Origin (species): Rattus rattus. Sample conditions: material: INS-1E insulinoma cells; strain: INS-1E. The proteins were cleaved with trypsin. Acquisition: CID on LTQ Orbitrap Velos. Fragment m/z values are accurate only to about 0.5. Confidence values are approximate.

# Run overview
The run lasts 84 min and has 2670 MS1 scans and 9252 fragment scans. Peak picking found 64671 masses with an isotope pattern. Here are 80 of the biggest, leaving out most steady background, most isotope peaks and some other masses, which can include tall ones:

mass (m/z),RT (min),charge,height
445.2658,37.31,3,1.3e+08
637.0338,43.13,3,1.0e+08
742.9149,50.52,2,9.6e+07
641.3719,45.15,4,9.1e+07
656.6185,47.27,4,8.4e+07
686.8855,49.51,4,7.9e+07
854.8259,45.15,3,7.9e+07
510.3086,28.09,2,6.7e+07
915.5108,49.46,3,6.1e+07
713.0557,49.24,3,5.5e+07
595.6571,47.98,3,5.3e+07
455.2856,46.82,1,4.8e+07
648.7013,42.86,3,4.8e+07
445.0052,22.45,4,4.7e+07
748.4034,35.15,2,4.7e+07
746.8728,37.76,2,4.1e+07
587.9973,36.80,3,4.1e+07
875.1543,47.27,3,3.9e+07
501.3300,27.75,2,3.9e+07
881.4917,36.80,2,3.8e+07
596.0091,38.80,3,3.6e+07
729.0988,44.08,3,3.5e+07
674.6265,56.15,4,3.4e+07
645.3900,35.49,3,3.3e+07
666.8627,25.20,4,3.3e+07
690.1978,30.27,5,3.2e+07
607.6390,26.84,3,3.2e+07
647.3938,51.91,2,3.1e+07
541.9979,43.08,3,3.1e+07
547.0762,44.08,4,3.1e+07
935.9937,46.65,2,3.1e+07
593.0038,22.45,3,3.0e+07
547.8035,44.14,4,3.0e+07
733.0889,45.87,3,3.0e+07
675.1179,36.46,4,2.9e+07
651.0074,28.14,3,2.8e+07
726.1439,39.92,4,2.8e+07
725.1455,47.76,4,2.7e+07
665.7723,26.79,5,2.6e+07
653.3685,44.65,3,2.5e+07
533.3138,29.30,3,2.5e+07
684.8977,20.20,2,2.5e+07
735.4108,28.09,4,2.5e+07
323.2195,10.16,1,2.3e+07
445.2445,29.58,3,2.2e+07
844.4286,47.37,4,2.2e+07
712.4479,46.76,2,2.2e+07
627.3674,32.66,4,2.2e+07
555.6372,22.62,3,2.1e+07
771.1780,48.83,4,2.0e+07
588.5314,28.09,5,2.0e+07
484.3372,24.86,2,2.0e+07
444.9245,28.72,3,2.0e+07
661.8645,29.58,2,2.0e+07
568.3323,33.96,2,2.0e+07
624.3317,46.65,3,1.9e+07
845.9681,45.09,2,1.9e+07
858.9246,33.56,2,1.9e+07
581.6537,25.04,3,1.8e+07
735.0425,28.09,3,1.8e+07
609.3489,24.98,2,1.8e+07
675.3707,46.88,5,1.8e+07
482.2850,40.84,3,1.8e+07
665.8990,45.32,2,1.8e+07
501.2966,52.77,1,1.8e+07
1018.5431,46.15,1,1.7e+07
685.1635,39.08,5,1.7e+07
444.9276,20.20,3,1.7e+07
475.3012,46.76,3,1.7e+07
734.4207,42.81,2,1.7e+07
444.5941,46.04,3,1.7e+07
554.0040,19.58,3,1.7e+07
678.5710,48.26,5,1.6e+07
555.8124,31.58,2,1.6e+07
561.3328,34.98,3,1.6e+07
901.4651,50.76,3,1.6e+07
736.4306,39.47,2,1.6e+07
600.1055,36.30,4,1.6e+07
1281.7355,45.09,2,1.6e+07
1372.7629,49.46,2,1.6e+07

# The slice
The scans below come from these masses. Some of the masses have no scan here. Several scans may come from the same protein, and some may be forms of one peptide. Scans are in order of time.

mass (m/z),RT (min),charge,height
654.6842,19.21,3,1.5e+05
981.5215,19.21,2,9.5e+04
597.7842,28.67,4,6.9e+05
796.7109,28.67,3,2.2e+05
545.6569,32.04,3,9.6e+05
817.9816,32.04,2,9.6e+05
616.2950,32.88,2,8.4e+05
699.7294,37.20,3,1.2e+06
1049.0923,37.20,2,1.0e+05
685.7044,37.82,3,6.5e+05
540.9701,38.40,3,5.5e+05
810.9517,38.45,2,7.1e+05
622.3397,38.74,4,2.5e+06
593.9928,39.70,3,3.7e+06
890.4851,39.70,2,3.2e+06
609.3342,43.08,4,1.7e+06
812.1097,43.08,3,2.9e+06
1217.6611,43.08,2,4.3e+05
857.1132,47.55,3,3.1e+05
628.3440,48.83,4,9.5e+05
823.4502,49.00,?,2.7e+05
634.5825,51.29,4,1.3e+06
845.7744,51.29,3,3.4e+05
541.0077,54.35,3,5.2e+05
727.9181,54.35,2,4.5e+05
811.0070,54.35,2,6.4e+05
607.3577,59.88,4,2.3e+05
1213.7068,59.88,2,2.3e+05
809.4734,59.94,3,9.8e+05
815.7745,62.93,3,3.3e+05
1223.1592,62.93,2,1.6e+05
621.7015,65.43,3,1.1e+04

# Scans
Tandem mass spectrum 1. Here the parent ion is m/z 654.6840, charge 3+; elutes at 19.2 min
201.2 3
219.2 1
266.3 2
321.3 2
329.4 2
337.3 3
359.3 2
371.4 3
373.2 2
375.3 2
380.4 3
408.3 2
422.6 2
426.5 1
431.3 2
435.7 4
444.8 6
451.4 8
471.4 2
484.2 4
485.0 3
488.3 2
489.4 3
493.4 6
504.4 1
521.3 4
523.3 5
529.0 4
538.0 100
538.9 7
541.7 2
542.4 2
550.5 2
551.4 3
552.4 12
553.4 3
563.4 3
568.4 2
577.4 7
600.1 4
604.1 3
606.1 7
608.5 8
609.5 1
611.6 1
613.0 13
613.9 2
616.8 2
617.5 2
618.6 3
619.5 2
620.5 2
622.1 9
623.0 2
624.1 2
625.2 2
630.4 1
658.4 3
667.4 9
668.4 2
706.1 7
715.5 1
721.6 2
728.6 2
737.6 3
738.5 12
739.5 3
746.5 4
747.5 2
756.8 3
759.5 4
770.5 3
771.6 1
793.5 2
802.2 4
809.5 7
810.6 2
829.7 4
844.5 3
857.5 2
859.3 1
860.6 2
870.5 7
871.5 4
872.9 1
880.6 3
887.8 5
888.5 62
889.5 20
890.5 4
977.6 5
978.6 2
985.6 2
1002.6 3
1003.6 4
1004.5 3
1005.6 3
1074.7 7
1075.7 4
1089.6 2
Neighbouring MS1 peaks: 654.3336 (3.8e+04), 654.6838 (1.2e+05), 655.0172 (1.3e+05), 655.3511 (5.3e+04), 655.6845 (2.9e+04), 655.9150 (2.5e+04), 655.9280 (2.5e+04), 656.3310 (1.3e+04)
Likeliest peptide: [iTRAQ8plex]-SEHTEPPAAADTK[iTRAQ8plex]
Confidence: secure, 99%
Also possible: none
From: Na(+)/H(+) exchange regulatory cofactor NHE-RF1 (Nherf1, Q9JJ19, Rattus norvegicus)
Assigned peaks: y1 = 451.4 | y7++ = 489.4 | b2 = 521.3 | y8++ = 538.0 | y2 = 552.4 | y2 isotope = 553.4 | b8++ = 577.4 | b9++ = 613.0 | b3 = 658.4 | y3 = 667.4 | y3 isotope = 668.4 | y4 = 738.5 | y4 isotope = 739.5 | b4 = 759.5 | y5 = 809.5 | y5 isotope = 810.6 | b5-H2O = 870.5 | b5-H2O isotope = 871.5 | y6 = 880.6 | b5 = 888.5 | b5 isotope = 889.5 | y7 = 977.6 | y7 isotope = 978.6 | y8 = 1074.7 | y8 isotope = 1075.7

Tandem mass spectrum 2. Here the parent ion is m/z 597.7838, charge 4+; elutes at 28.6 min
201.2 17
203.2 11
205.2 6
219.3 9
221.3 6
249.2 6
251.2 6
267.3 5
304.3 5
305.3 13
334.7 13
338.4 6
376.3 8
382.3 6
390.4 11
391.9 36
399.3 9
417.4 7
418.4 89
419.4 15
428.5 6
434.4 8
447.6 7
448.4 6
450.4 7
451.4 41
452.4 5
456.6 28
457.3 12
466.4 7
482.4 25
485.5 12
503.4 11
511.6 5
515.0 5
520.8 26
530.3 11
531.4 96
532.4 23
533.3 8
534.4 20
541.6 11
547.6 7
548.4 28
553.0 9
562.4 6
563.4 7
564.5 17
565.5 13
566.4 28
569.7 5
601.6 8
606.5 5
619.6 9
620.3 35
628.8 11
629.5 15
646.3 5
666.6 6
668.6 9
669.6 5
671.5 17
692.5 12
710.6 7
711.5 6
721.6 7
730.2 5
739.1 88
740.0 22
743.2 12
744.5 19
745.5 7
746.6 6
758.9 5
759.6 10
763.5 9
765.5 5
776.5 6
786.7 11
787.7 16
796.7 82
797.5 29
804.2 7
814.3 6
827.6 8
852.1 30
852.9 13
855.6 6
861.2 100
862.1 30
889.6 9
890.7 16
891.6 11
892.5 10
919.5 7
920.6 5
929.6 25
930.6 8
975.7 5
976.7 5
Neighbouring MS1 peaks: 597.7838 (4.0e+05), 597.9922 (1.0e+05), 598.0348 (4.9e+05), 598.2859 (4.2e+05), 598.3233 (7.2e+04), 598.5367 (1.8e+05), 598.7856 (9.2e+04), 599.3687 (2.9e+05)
Likeliest peptide: [iTRAQ8plex]-IIHEDGYSEEEC[Carbamidomethyl]RQYR
Confidence: secure, 99%
Also possible: none
From: Guanine nucleotide-binding protein G(i) subunit alpha-2 (Gnai2, P04897, Rattus norvegicus)
Assigned peaks: y5++ = 391.9 | b4++ = 399.3 | b1 = 418.4 | b1 isotope = 419.4 | b6++ = 485.5 | a2 = 503.4 | y7++ = 520.8 | b2 = 531.4 | b2 isotope = 532.4 | y9++ = 628.8 | b3 = 668.6 | b3 isotope = 669.6 | y10++ = 710.6 | y11++ = 739.1 | y12++ = 796.7 | y13++ = 861.2 | y14++ = 929.6

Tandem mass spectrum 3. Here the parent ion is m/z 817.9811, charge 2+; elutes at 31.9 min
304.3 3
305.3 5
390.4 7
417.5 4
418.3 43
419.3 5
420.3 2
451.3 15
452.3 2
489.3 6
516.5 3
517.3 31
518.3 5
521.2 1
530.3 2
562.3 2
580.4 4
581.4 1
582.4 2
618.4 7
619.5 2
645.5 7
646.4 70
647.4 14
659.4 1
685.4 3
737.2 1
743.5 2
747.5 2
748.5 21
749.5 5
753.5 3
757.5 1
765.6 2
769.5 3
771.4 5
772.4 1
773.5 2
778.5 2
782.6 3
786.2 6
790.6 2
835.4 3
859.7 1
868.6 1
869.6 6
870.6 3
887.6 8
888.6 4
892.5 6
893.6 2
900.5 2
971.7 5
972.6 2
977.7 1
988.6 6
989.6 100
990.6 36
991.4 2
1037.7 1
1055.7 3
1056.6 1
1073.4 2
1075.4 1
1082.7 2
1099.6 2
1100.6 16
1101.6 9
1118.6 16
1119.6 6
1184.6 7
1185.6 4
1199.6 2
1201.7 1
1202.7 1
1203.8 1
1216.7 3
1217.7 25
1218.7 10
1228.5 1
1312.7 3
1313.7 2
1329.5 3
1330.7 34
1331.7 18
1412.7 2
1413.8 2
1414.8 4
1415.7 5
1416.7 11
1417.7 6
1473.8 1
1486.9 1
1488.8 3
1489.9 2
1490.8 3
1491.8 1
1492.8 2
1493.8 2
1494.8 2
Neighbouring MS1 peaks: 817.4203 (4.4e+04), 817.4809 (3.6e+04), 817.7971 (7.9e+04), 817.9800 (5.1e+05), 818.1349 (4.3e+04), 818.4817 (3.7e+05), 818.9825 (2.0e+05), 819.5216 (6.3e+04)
Likeliest peptide: [iTRAQ8plex]-LVEPGSPAEK[iTRAQ8plex]
Confidence: secure, 99%
Also possible: none
From: Na(+)/H(+) exchange regulatory cofactor NHE-RF1 (Nherf1, Q9JJ19, Rattus norvegicus)
Assigned peaks: a1 = 390.4 | b1 = 418.3 | b1 isotope = 419.3 | y1 = 451.3 | y1 isotope = 452.3 | a2 = 489.3 | b2 = 517.3 | b2 isotope = 518.3 | y2 = 580.4 | y2 isotope = 581.4 | a3 = 618.4 | b3 = 646.4 | b3 isotope = 647.4 | y4 = 748.5 | y4 isotope = 749.5 | b5-H2O = 782.6 | b6-H2O = 869.6 | b6-H2O isotope = 870.6 | b6 = 887.6 | b6 isotope = 888.6 | y6 = 892.5 | y6 isotope = 893.6 | y7-H2O = 971.7 | y7 = 989.6 | y7 isotope = 990.6 | b8 = 1055.7 | b8 isotope = 1056.6 | y8-H2O = 1100.6 | y8 = 1118.6 | y8 isotope = 1119.6 | b9 = 1184.6 | b9 isotope = 1185.6 | y9 = 1217.7 | y9 isotope = 1218.7

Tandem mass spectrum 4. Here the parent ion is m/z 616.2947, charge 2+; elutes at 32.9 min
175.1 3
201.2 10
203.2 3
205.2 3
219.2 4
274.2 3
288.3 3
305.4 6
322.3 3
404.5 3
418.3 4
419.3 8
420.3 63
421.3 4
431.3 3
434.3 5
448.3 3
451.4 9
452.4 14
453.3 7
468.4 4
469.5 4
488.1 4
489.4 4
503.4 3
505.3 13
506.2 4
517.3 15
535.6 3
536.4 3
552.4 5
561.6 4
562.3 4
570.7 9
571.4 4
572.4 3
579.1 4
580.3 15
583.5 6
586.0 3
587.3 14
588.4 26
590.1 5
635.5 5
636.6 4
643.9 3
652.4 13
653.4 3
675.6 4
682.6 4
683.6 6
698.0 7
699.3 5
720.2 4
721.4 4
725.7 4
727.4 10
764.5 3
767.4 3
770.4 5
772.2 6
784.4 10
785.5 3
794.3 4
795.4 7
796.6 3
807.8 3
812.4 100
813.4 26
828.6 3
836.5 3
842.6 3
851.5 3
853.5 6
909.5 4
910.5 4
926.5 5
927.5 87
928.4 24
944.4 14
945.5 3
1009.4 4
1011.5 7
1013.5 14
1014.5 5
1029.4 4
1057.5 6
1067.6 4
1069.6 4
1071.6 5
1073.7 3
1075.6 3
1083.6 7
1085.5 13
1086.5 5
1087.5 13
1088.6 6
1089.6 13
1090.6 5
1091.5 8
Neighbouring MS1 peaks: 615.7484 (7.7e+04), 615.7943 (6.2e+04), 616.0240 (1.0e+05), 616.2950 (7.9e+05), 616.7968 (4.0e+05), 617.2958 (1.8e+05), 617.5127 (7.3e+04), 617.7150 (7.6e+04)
Likeliest peptide: [iTRAQ8plex]-DC[Carbamidomethyl]FGC[Carbamidomethyl]LR
Confidence: probable, 90%
Also possible: none
From: Barrier-to-autointegration factor (Banf1, Q9R1T1, Rattus norvegicus)
Assigned peaks: y1 = 175.1 | y2 = 288.3 | b1 = 420.3 | b1 isotope = 421.3 | y3-NH3 = 431.3 | y3 = 448.3 | y4 = 505.3 | y4 isotope = 506.2 | a2 = 552.4 | b2 = 580.3 | y5 = 652.4 | y5 isotope = 653.4 | a3 = 699.3 | b3 = 727.4 | b4 = 784.4 | b4 isotope = 785.5 | y6-NH3 = 795.4 | y6 = 812.4 | y6 isotope = 813.4 | b5-H2O = 926.5 | b5-NH3 = 927.5 | b5-NH3 isotope = 928.4 | b5 = 944.4 | b5 isotope = 945.5 | b6 = 1057.5

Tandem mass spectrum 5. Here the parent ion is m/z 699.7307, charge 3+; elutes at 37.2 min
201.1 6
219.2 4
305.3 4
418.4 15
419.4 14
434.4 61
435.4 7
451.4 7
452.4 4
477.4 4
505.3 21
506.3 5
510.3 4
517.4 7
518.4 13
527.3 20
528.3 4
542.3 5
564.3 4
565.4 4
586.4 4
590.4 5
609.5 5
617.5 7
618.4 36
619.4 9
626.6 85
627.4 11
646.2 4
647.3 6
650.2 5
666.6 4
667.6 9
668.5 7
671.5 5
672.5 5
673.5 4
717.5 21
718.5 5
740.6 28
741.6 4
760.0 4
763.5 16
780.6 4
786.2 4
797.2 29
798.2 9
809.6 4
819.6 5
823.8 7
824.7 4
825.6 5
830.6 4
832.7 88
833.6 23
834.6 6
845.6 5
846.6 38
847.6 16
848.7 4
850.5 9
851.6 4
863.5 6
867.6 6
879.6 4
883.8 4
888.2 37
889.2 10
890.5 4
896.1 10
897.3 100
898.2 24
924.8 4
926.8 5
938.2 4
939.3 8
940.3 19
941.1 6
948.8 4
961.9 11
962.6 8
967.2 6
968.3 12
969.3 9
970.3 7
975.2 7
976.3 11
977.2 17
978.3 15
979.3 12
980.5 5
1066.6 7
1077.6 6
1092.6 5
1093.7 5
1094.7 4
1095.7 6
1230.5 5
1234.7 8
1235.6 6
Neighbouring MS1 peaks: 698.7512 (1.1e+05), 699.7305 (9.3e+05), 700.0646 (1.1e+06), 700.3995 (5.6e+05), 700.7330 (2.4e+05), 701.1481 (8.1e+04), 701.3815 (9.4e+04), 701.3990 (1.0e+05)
Likeliest peptide: [iTRAQ8plex]-EALVEPASESPRPALAR
Confidence: probable, 90%
Also possible: none
From: Na(+)/H(+) exchange regulatory cofactor NHE-RF1 (Nherf1, Q9JJ19, Rattus norvegicus)
Assigned peaks: b1 or y8++ = 434.4 | a2 = 477.4 | b2 = 505.3 | b2 isotope = 506.3 | y5 = 527.3 | y5 isotope = 528.3 | b3 = 618.4 | b3 isotope = 619.4 | y12++ = 626.6 | b4 = 717.5 | b4 isotope = 718.5 | y14++ = 740.6 | y7-NH3 = 763.5 | y7 = 780.6 | y15++ = 797.2 | y16++ = 832.7 | b5 = 846.6 | b5 isotope = 847.6 | y8-NH3 = 850.5 | y8-NH3 isotope = 851.6 | y8 = 867.6 | b16++ = 961.9 | b9 = 1230.5

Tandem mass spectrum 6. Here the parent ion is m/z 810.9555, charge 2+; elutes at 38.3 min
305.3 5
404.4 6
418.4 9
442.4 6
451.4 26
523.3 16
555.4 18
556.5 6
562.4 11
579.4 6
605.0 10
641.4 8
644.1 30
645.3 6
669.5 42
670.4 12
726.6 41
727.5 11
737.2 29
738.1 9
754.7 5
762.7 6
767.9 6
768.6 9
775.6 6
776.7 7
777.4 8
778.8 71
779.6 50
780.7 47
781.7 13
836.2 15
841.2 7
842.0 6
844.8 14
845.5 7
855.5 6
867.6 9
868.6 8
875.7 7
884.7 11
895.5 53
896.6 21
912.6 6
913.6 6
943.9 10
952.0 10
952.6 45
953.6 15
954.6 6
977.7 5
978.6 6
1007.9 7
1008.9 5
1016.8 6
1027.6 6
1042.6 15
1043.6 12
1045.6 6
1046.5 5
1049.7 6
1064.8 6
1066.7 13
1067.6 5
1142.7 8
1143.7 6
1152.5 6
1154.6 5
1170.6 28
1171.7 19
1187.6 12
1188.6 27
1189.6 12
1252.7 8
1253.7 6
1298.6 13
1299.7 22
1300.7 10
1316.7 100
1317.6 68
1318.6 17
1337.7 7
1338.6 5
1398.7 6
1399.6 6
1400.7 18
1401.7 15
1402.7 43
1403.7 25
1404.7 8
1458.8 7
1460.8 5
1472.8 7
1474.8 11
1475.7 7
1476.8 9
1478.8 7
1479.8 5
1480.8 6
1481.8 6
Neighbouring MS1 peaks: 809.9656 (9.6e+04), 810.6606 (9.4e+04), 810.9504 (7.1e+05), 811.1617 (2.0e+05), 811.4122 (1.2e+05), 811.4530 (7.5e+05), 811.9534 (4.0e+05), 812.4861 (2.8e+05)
Likeliest peptide: [Acetyl]-AALTRNPEFQK[iTRAQ8plex]
Confidence: secure, 99%
Also possible: none
From: Glucose-6-phosphate isomerase (Gpi, Q6P6V0, Rattus norvegicus)
Assigned peaks: y1 = 451.4 | b5 = 555.4 | b5 isotope = 556.5 | y2-NH3 = 562.4 | y2 = 579.4 | a6 = 641.4 | b6 = 669.5 | b6 isotope = 670.4 | y3 = 726.6 | y3 isotope = 727.5 | y4 = 855.5 | a8 = 867.6 | b8 = 895.5 | b8 isotope = 896.6 | y5 = 952.6 | y5 isotope = 953.6 | b9 = 1042.6 | b9 isotope = 1043.6 | y6-NH3 = 1049.7 | y6 = 1066.7 | y6 isotope = 1067.6 | a10 = 1142.7 | b10 = 1170.6 | b10 isotope = 1171.7

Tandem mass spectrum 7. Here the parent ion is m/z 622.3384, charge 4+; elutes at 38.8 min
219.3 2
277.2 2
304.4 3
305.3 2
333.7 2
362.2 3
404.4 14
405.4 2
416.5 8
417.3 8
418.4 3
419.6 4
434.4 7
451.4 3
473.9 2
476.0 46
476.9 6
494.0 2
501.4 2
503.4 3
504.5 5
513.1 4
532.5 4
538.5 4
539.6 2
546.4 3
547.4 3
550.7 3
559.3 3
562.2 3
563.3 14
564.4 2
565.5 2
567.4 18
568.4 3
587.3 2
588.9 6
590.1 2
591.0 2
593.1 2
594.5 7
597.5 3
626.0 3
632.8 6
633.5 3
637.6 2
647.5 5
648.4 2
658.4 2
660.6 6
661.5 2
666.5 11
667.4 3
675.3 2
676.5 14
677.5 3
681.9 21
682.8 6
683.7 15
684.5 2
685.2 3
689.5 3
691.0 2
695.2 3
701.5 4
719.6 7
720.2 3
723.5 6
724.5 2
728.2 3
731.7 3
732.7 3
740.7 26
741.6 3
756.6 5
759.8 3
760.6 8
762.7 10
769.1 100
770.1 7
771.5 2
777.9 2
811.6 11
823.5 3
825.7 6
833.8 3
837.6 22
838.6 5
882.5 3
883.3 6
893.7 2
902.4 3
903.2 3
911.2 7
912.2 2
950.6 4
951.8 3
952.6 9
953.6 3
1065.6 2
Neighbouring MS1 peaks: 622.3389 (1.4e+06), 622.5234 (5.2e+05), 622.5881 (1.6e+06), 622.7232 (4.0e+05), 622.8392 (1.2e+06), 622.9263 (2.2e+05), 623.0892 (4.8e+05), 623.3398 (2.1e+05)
Likeliest peptide: [iTRAQ8plex]-VYVGNLGNN[Deamidated]GNK[iTRAQ8plex]TELER
Confidence: uncertain, 55%
Also possible: [iTRAQ8plex]-VYVGNLGN[Deamidated]NGNK[iTRAQ8plex]TELER - uncertain, 40%
The doubt is over which residue is modified.
From: Serine/arginine-rich splicing factor 3 (Srsf3, Q0ZFS8, Rattus norvegicus)
Assigned peaks for the leading candidate: b1 = 404.4 | b1 isotope = 405.4 | y3 = 417.3 | y3 isotope = 418.4 | b6++ = 476.0 | y4 = 546.4 | b2 = 567.4 | b2 isotope = 568.4 | b3 = 666.5 | b3 isotope = 667.4 | y9++ = 683.7 | b4 = 723.5 | b4 isotope = 724.5 | y10++ = 740.7 | y11++ = 769.1 | b5 = 837.6 | b5 isotope = 838.6 | y13++ = 882.5 | b6 = 950.6 | b6 isotope = 951.8

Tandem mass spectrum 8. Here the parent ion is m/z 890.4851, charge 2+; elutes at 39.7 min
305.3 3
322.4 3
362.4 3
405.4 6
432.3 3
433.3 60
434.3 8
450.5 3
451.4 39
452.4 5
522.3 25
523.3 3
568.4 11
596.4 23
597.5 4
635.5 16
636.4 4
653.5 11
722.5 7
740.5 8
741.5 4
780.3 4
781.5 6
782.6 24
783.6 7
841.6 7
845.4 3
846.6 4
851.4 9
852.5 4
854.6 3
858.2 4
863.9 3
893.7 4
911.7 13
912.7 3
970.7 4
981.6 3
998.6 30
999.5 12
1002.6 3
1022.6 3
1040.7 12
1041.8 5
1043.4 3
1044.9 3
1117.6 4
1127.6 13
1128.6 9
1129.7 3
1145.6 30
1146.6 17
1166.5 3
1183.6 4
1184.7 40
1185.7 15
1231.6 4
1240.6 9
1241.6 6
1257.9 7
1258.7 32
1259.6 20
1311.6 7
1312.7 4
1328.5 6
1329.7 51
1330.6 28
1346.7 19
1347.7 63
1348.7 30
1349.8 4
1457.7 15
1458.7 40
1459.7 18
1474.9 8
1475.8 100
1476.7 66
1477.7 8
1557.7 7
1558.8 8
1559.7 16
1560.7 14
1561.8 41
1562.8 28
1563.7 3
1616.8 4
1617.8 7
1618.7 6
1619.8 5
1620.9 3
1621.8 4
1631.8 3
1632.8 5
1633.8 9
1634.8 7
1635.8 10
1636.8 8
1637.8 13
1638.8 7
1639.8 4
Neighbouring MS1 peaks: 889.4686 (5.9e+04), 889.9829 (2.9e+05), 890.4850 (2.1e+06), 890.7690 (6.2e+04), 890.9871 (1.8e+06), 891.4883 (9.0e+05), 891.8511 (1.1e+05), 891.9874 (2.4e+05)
Likeliest peptide: [iTRAQ8plex]-QYGSEEFLAK[iTRAQ8plex]
Confidence: secure, 99%
Also possible: none
From: T-complex protein 1 subunit theta (Cct8, D4ACB8, Rattus norvegicus)
Assigned peaks: a1 = 405.4 | b1 = 433.3 | y1 = 451.4 | y1 isotope = 452.4 | y2 = 522.3 | y2 isotope = 523.3 | a2 = 568.4 | b2 = 596.4 | b2 isotope = 597.5 | y3 = 635.5 | b3 = 653.5 | b4-H2O = 722.5 | b4 = 740.5 | b4 isotope = 741.5 | y4 = 782.6 | y4 isotope = 783.6 | b5-H2O = 851.4 | y5 = 911.7 | y5 isotope = 912.7 | b6 = 998.6 | b6 isotope = 999.5 | y6-H2O = 1022.6 | y6 = 1040.7 | y6 isotope = 1041.8 | a7 = 1117.6 | y7 = 1127.6 | y7 isotope = 1128.6 | b7 = 1145.6 | b7 isotope = 1146.6 | y8 = 1184.7 | y8 isotope = 1185.7 | b8-H2O = 1240.6 | b8 = 1258.7 | b8 isotope = 1259.6 | b9-H2O = 1311.6 | b9 = 1329.7 | b9 isotope = 1330.6 | y9 = 1347.7 | y9 isotope = 1348.7

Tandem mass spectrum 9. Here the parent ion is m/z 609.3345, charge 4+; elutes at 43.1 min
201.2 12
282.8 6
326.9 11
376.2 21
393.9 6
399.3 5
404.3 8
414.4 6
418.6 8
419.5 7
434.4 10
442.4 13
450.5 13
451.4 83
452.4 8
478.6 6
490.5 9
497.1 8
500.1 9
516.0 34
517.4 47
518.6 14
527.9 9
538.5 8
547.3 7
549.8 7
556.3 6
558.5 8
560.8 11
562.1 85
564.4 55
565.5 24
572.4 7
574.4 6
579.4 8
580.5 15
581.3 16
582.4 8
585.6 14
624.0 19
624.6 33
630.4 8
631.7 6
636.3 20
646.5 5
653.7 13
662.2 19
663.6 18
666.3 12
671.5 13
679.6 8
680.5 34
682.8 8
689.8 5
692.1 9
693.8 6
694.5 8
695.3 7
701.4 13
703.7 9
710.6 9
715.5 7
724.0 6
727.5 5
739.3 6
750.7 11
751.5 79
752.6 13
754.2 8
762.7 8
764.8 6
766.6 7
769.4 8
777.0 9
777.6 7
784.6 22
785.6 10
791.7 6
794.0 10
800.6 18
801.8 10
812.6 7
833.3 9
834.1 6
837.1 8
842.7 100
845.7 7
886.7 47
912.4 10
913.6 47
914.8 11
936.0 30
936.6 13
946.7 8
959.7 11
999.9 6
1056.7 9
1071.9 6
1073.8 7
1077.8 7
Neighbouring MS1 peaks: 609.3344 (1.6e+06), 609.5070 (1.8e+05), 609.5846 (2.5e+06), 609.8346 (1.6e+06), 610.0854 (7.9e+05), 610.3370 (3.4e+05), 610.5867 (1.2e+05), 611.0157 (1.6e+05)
Likeliest peptide: [iTRAQ8plex]-VLYAPGEEPDHC[Carbamidomethyl]VVIK[iTRAQ8plex]
Confidence: secure, 99%
Also possible: none
From: Inositol-3-phosphate synthase 1 (Isyna1, Q6AYK3, Rattus norvegicus)
Assigned peaks: y2++ = 282.8 | b1 = 404.3 | y1-NH3 = 434.4 | y1 = 451.4 | y1 isotope = 452.4 | b2 = 517.4 | b2 isotope = 518.6 | y12+++ = 562.1 | y2 = 564.4 | y2 isotope = 565.5 | y8++ = 636.3 | y3-NH3 = 646.5 | y3 = 663.6 | b3 = 680.5 | y9-H2O++ = 692.1 | b4 = 751.5 | b4 isotope = 752.6 | y4 = 762.7 | y11++ = 794.0 | b12++ = 837.1 | y12++ = 842.7 | b13++ = 886.7 | b14++ = 936.0 | y14++ = 959.7

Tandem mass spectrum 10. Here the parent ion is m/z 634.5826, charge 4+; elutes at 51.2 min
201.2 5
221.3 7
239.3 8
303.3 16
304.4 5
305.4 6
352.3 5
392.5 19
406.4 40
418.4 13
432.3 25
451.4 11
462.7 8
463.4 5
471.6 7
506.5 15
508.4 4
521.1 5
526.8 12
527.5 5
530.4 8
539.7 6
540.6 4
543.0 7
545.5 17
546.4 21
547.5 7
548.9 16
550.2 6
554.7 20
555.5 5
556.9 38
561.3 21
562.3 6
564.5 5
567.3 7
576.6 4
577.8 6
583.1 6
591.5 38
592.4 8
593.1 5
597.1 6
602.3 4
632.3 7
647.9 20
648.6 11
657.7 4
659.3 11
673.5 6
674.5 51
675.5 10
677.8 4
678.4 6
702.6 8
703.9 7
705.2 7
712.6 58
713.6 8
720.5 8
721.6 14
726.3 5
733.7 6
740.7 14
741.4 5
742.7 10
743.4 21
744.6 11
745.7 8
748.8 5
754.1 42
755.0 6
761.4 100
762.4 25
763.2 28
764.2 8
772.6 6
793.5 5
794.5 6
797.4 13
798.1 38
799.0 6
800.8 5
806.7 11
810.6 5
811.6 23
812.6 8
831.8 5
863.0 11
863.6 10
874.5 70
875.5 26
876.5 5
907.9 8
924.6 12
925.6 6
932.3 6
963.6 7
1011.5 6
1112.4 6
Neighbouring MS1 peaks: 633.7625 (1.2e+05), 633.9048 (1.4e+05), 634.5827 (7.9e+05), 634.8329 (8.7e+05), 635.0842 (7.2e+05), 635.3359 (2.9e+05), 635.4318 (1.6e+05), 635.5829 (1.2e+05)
Likeliest peptide: [iTRAQ8plex]-LQQHIQELETHLEAEEGAR
Confidence: secure, 99%
Also possible: none
From: Myosin heavy chain 14 (Myh14, F1LNF0, Rattus norvegicus)
Assigned peaks: y3 = 303.3 | b4++ = 406.4 | b1 = 418.4 | y4 = 432.3 | y9++ = 506.5 | b2 = 546.4 | b2 isotope = 547.5 | b11+++ = 554.7 | y10++ = 556.9 | y5 = 561.3 | y5 isotope = 562.3 | b7++ = 591.5 | y6 = 632.3 | b8++ = 647.9 | b14+++ = 659.3 | b3 = 674.5 | b3 isotope = 675.5 | b9++ = 712.6 | y13++ = 742.7 | y7-H2O = 743.4 | y7-H2O isotope = 744.6 | b10-H2O++ = 754.1 | y7 = 761.4 | y7 isotope = 762.4 | b10++ = 763.2 | b4-H2O = 793.5 | b4-NH3 = 794.5 | y14++ = 806.7 | b4 = 811.6 | b4 isotope = 812.6 | y15++ = 863.0 | y8 = 874.5 | y8 isotope = 875.5 | b5 = 924.6 | b5 isotope = 925.6 | y9 = 1011.5

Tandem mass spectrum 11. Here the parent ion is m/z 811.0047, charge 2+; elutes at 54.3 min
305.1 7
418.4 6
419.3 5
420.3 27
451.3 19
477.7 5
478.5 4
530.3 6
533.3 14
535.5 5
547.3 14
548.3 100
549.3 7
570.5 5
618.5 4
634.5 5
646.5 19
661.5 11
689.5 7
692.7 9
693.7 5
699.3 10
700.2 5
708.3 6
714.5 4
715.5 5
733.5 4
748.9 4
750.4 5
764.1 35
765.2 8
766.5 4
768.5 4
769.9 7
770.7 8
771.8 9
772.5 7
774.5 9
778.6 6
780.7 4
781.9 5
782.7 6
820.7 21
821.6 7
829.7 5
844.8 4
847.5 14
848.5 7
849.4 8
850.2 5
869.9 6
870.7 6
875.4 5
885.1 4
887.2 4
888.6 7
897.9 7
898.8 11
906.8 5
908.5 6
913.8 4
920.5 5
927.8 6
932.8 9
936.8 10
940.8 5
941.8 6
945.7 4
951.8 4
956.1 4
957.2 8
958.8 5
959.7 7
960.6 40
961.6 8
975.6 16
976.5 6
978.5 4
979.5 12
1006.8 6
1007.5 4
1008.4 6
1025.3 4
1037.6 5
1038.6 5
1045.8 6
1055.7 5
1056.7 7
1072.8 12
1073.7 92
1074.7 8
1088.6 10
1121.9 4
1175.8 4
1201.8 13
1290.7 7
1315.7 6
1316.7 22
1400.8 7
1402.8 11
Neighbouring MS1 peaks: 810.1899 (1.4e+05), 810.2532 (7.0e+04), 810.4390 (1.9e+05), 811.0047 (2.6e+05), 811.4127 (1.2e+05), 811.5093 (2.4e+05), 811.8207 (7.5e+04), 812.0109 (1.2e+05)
Likeliest peptide: [iTRAQ8plex]-DILSNLIPK[iTRAQ8plex]
Confidence: secure, 99%
Also possible: none
From: Citrate synthase, mitochondrial (Cs, Q8VHF5, Rattus norvegicus)
Assigned peaks: b1 = 420.3 | y1 = 451.3 | y2-H2O = 530.3 | b2 = 533.3 | y2 = 548.3 | y2 isotope = 549.3 | a3 = 618.5 | b3 = 646.5 | y3 = 661.5 | b4-H2O = 715.5 | b4 = 733.5 | y4 = 774.5 | b5 = 847.5 | b5 isotope = 848.5 | y5 = 888.6 | b6 = 960.6 | b6 isotope = 961.6 | y6 = 975.6 | y6 isotope = 976.5 | b7-H2O = 1055.7 | b7-NH3 = 1056.7 | b7 = 1073.7 | b7 isotope = 1074.7 | y7 = 1088.6 | y8 = 1201.8

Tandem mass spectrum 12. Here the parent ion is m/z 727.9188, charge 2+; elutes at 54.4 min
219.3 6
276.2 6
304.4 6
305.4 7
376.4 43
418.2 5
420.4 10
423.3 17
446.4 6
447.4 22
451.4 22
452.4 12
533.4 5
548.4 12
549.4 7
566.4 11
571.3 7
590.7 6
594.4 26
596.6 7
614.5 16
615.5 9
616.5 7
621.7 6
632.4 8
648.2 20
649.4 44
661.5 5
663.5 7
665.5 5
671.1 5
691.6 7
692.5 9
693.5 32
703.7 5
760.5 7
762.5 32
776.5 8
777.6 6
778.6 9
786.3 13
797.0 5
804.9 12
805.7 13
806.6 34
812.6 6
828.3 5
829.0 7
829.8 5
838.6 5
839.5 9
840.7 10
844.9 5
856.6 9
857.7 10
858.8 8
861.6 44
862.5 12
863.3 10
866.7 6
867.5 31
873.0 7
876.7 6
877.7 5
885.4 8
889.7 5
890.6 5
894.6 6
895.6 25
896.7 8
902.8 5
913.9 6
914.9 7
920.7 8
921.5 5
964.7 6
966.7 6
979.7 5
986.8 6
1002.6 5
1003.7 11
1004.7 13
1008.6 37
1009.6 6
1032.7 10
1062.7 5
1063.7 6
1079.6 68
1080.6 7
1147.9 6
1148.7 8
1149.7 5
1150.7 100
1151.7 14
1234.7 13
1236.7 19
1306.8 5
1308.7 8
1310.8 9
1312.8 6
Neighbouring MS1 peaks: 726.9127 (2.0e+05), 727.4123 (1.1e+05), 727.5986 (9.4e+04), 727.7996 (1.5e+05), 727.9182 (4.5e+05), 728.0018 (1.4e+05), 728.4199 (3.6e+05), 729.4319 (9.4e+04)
Likeliest peptide: [iTRAQ8plex]-AAFVLPEFTR
Confidence: secure, 99%
Also possible: none
From: Spermidine synthase (Srm, M0RCX8, Rattus norvegicus)
Assigned peaks: y2 = 276.2 | b1 = 376.4 | y3 = 423.3 | b2 = 447.4 | a3 = 566.4 | b3 = 594.4 | y5-NH3 = 632.4 | y5 = 649.4 | a4 = 665.5 | b4 = 693.5 | y6 = 762.5 | a5 = 778.6 | b5 = 806.6 | y7 = 861.6 | y7 isotope = 862.5 | a7 = 1004.7 | y8 = 1008.6 | y8 isotope = 1009.6 | b7 = 1032.7 | y9-NH3 = 1062.7 | y9 = 1079.6 | y9 isotope = 1080.6

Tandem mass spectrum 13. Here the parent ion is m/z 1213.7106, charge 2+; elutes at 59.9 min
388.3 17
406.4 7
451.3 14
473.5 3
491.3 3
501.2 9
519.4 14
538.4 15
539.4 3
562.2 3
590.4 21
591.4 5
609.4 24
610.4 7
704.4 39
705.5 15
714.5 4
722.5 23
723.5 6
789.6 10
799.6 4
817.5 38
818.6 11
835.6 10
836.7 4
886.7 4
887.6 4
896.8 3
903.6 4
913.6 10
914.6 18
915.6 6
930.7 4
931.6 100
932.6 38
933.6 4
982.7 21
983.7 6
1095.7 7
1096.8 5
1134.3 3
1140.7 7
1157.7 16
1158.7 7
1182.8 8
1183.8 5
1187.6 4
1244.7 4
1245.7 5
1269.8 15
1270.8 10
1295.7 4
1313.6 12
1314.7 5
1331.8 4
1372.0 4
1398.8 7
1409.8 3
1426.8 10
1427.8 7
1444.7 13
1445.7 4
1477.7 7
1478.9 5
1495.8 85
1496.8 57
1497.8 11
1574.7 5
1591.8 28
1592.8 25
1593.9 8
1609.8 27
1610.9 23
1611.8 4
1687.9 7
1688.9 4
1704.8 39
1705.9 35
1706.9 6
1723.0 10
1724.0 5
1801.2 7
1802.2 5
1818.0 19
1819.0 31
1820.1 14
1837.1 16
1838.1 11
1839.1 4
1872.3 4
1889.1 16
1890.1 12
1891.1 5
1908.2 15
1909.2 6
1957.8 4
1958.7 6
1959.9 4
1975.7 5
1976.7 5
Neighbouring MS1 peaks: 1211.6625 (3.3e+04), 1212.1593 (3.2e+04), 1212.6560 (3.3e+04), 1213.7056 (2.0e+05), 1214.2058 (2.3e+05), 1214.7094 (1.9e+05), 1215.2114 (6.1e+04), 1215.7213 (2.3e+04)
Likeliest peptide: [iTRAQ8plex]-TLANLNPESSLFIIASK[iTRAQ8plex]
Confidence: secure, 99%
Also possible: none
From: Glucose-6-phosphate isomerase (Gpi, Q6P6V0, Rattus norvegicus)
Assigned peaks: b1 = 406.4 | y1 = 451.3 | a2 = 491.3 | b2-H2O = 501.2 | b2 = 519.4 | y2 = 538.4 | y2 isotope = 539.4 | b3 = 590.4 | y3 = 609.4 | y3 isotope = 610.4 | b4 = 704.4 | b4 isotope = 705.5 | y4 = 722.5 | y4 isotope = 723.5 | a5 = 789.6 | b5-H2O = 799.6 | b5 = 817.5 | b5 isotope = 818.6 | y5 = 835.6 | y5 isotope = 836.7 | a6 = 903.6 | b6-H2O = 913.6 | b6-NH3 = 914.6 | b6-NH3 isotope = 915.6 | b6 = 931.6 | b6 isotope = 932.6 | y6 = 982.7 | y6 isotope = 983.7 | y7 = 1095.7 | y7 isotope = 1096.8 | b8-NH3 = 1140.7 | b8 = 1157.7 | b8 isotope = 1158.7 | y8 = 1182.8 | y8 isotope = 1183.8 | b9 = 1244.7 | y9 = 1269.8 | y9 isotope = 1270.8 | b10 = 1331.8 | y10 = 1398.8 | b11-H2O = 1426.8 | b11 = 1444.7 | b11 isotope = 1445.7 | y11 = 1495.8 | y11 isotope = 1496.8 | b12 = 1591.8 | b12 isotope = 1592.8 | y12 = 1609.8 | y12 isotope = 1610.9 | b13-NH3 = 1687.9 | b13-NH3 isotope = 1688.9 | b13 = 1704.8 | b13 isotope = 1705.9 | y13 = 1723.0 | y13 isotope = 1724.0 | b14-NH3 = 1801.2 | b14-NH3 isotope = 1802.2 | b14 = 1818.0 | y14-H2O = 1819.0 | y14-H2O isotope = 1820.1 | y14 = 1837.1 | y14 isotope = 1838.1 | b15 = 1889.1 | y15 = 1908.2 | y15 isotope = 1909.2

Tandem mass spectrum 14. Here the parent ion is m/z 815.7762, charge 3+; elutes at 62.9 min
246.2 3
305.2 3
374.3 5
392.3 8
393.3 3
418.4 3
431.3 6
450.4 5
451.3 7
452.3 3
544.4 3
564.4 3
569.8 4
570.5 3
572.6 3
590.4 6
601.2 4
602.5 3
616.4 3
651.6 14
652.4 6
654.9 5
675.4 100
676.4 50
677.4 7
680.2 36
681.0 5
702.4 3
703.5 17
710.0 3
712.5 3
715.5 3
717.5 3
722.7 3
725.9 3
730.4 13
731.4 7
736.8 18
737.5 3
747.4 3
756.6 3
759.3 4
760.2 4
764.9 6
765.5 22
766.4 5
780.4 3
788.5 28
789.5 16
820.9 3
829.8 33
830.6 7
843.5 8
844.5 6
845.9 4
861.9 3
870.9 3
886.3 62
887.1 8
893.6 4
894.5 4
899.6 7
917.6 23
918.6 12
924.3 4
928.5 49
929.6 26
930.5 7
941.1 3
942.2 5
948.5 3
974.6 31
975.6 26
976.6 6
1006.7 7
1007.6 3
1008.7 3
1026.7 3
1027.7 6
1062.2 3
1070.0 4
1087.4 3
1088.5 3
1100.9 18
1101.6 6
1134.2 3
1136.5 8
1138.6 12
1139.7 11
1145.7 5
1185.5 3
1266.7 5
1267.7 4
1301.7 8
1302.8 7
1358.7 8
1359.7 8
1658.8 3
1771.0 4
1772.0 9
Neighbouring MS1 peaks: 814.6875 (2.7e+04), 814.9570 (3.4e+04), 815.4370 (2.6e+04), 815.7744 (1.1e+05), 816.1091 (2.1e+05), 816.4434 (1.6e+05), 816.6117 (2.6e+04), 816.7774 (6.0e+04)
Likeliest peptide: [iTRAQ8plex]-SPYLYPLYGLGELPQGFAR
Confidence: secure, 99%
Also possible: none
From: Rab GDP dissociation inhibitor beta (Gdi2, P50399, Rattus norvegicus) (or a close relative)
Assigned peaks: y2 = 246.2 | b1 = 392.3 | y10++ = 544.4 | b8++ = 651.6 | y6 = 675.4 | y6 isotope = 676.4 | b9++ = 680.2 | b10++ = 736.8 | a4 = 737.5 | b4 = 765.5 | b4 isotope = 766.4 | y7 = 788.5 | y7 isotope = 789.5 | b12++ = 829.8 | b13++ = 886.3 | y8-H2O = 899.6 | y8 = 917.6 | y8 isotope = 918.6 | b5 = 928.5 | b5 isotope = 929.6 | y9 = 974.6 | b17++ = 1100.9 | b7 = 1138.6 | b7 isotope = 1139.7 | b8 = 1301.7 | b8 isotope = 1302.8 | b13 = 1771.0

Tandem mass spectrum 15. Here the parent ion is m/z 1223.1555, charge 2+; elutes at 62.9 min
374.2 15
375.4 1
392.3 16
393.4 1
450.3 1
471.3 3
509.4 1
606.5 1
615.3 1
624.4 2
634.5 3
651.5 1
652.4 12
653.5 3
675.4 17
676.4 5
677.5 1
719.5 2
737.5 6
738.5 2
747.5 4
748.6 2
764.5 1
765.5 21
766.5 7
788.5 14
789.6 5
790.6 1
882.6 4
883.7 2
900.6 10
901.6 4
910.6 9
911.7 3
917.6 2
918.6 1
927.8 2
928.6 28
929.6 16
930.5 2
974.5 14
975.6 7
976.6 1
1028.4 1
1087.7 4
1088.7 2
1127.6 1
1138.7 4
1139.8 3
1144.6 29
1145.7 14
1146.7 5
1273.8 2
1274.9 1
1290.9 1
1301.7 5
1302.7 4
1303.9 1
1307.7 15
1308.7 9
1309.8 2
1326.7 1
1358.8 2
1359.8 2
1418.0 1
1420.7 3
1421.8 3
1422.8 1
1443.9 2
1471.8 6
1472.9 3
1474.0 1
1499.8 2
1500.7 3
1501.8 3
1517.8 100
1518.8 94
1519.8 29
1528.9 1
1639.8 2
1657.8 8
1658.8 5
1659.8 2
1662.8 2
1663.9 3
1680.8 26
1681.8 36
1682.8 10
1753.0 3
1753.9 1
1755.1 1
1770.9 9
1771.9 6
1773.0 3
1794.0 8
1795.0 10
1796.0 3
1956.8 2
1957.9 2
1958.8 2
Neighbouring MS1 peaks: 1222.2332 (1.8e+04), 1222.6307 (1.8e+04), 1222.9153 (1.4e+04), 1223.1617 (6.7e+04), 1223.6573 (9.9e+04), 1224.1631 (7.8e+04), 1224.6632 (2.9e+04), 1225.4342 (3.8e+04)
The same neutral mass as scan 14, in a different charge state and at about the same time. Recurring here: that scan's b4, b5, b7, b8, b13, y6, y7 and y9.
Likeliest peptide: [iTRAQ8plex]-SPYLYPLYGLGELPQGFAR
Confidence: secure, 99%
Also possible: none
From: Rab GDP dissociation inhibitor beta (Gdi2, P50399, Rattus norvegicus) (or a close relative)
Assigned peaks: b1 = 392.3 | b1 isotope = 393.4 | y4 = 450.3 | b2-H2O = 471.3 | a3 = 624.4 | b3-H2O = 634.5 | b3 = 652.4 | b3 isotope = 653.5 | y6 = 675.4 | y6 isotope = 676.4 | a4 = 737.5 | b4-H2O = 747.5 | b4-H2O isotope = 748.6 | b4 = 765.5 | b4 isotope = 766.5 | y7 = 788.5 | y7 isotope = 789.6 | a5 = 900.6 | b5-H2O = 910.6 | b5-H2O isotope = 911.7 | b5 = 928.6 | b5 isotope = 929.6 | y9 = 974.5 | y9 isotope = 975.6 | y10 = 1087.7 | y10 isotope = 1088.7 | b7 = 1138.7 | b7 isotope = 1139.8 | y11 = 1144.6 | y11 isotope = 1145.7 | a8 = 1273.8 | b8 = 1301.7 | b8 isotope = 1302.7 | y12 = 1307.7 | y12 isotope = 1308.7 | b9 = 1358.8 | b9 isotope = 1359.8 | y13 = 1420.7 | b10 = 1471.8 | b10 isotope = 1472.9 | y14-H2O = 1499.8 | y14 = 1517.8 | y14 isotope = 1518.8 | b12-H2O = 1639.8 | b12 = 1657.8 | b12 isotope = 1658.8 | y15-H2O = 1662.8 | y15-NH3 = 1663.9 | y15 = 1680.8 | b13-H2O = 1753.0 | b13-H2O isotope = 1753.9 | b13 = 1770.9 | b13 isotope = 1771.9 | y16 = 1794.0 | y16 isotope = 1795.0

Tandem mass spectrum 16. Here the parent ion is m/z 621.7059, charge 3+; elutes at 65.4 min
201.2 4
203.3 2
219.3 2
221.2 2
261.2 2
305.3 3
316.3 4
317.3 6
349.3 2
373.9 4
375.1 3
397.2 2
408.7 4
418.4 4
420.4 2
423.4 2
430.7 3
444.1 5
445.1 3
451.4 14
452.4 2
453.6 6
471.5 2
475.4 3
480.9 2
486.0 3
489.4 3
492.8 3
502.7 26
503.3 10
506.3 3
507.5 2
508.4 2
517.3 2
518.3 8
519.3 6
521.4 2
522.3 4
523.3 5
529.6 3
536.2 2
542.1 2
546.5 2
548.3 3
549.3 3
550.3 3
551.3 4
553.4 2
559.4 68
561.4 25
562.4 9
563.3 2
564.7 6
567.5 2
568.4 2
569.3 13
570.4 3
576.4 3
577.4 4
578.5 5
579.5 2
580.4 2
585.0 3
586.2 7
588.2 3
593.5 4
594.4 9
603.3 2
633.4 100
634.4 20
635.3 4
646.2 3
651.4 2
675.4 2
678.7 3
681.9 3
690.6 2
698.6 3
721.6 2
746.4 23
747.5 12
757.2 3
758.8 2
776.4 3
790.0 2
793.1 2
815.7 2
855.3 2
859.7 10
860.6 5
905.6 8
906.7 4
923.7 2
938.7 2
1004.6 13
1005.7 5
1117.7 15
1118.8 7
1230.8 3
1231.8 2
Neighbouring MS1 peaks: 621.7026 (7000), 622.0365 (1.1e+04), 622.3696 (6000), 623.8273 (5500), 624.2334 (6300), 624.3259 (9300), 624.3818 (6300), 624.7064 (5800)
Likeliest peptide: [iTRAQ8plex]-SEILSAVLIPLTM[Oxidation]R
Confidence: probable, 90%
Also possible: none
From: Alpha-ketoglutarate-dependent dioxygenase FTO (Fto, Q2A121, Rattus norvegicus)
Assigned peaks: y3 = 423.4 | b7++ = 502.7 | y4-H2O = 518.3 | y5 = 633.4 | y6 = 746.4 | y7 = 859.7 | y7 isotope = 860.6 | b6 = 905.6 | b6 isotope = 906.7 | b7 = 1004.6 | b7 isotope = 1005.7 | b8 = 1117.7 | b8 isotope = 1118.8 | b9 = 1230.8 | b9 isotope = 1231.8

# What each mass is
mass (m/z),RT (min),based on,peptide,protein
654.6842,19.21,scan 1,[iTRAQ8plex]-SEHTEPPAAADTK[iTRAQ8plex],Nherf1
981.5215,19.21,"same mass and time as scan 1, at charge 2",[iTRAQ8plex]-SEHTEPPAAADTK[iTRAQ8plex],Nherf1
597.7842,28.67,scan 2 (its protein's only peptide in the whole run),[iTRAQ8plex]-IIHEDGYSEEEC[Carbamidomethyl]RQYR,Gnai2 (rests on one peptide)
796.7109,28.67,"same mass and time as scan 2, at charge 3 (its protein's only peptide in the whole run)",[iTRAQ8plex]-IIHEDGYSEEEC[Carbamidomethyl]RQYR,Gnai2 (rests on one peptide)
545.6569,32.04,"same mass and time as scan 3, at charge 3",[iTRAQ8plex]-LVEPGSPAEK[iTRAQ8plex],Nherf1
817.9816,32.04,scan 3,[iTRAQ8plex]-LVEPGSPAEK[iTRAQ8plex],Nherf1
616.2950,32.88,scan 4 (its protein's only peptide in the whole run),[iTRAQ8plex]-DC[Carbamidomethyl]FGC[Carbamidomethyl]LR,Banf1 (rests on one peptide)
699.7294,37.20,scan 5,[iTRAQ8plex]-EALVEPASESPRPALAR,Nherf1
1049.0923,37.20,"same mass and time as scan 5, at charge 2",[iTRAQ8plex]-EALVEPASESPRPALAR,Nherf1
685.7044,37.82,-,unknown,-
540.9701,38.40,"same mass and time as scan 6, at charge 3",[Acetyl]-AALTRNPEFQK[iTRAQ8plex],Gpi
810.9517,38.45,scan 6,[Acetyl]-AALTRNPEFQK[iTRAQ8plex],Gpi
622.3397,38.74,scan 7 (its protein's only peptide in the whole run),[iTRAQ8plex]-VYVGNLGNN[Deamidated]GNK[iTRAQ8plex]TELER (site uncertain),Srsf3 (rests on one peptide)
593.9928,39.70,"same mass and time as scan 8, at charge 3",[iTRAQ8plex]-QYGSEEFLAK[iTRAQ8plex],Cct8
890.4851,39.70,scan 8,[iTRAQ8plex]-QYGSEEFLAK[iTRAQ8plex],Cct8
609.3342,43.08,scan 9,[iTRAQ8plex]-VLYAPGEEPDHC[Carbamidomethyl]VVIK[iTRAQ8plex],Isyna1
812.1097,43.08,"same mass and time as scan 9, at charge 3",[iTRAQ8plex]-VLYAPGEEPDHC[Carbamidomethyl]VVIK[iTRAQ8plex],Isyna1
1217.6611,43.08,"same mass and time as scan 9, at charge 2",[iTRAQ8plex]-VLYAPGEEPDHC[Carbamidomethyl]VVIK[iTRAQ8plex],Isyna1
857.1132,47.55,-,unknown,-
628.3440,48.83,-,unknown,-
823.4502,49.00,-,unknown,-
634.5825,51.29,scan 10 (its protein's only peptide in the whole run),[iTRAQ8plex]-LQQHIQELETHLEAEEGAR,Myh14 (rests on one peptide)
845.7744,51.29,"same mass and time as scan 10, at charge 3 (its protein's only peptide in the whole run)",[iTRAQ8plex]-LQQHIQELETHLEAEEGAR,Myh14 (rests on one peptide)
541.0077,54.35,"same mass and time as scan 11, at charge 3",[iTRAQ8plex]-DILSNLIPK[iTRAQ8plex],Cs
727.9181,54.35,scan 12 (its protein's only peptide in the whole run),[iTRAQ8plex]-AAFVLPEFTR,Srm (rests on one peptide)
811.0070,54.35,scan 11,[iTRAQ8plex]-DILSNLIPK[iTRAQ8plex],Cs
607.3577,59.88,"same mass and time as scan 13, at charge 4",[iTRAQ8plex]-TLANLNPESSLFIIASK[iTRAQ8plex],Gpi
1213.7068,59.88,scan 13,[iTRAQ8plex]-TLANLNPESSLFIIASK[iTRAQ8plex],Gpi
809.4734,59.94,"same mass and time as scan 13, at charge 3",[iTRAQ8plex]-TLANLNPESSLFIIASK[iTRAQ8plex],Gpi
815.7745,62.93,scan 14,[iTRAQ8plex]-SPYLYPLYGLGELPQGFAR,Gdi2 (or a close relative)
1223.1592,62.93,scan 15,[iTRAQ8plex]-SPYLYPLYGLGELPQGFAR,Gdi2 (or a close relative)
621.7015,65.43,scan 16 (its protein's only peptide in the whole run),[iTRAQ8plex]-SEILSAVLIPLTM[Oxidation]R,Fto (rests on one peptide)

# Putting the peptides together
- Scans 1, 3 and 5: 3 peptides of Na(+)/H(+) exchange regulatory cofactor NHE-RF1 (Nherf1, Q9JJ19, Rattus norvegicus). These scans cover residues 41-50, 117-129 and 268-284 of its 356 residues.
- Scans 6 and 13: 2 peptides of Glucose-6-phosphate isomerase (Gpi, Q6P6V0, Rattus norvegicus). These scans cover residues 2-12 and 195-211 of its 558 residues.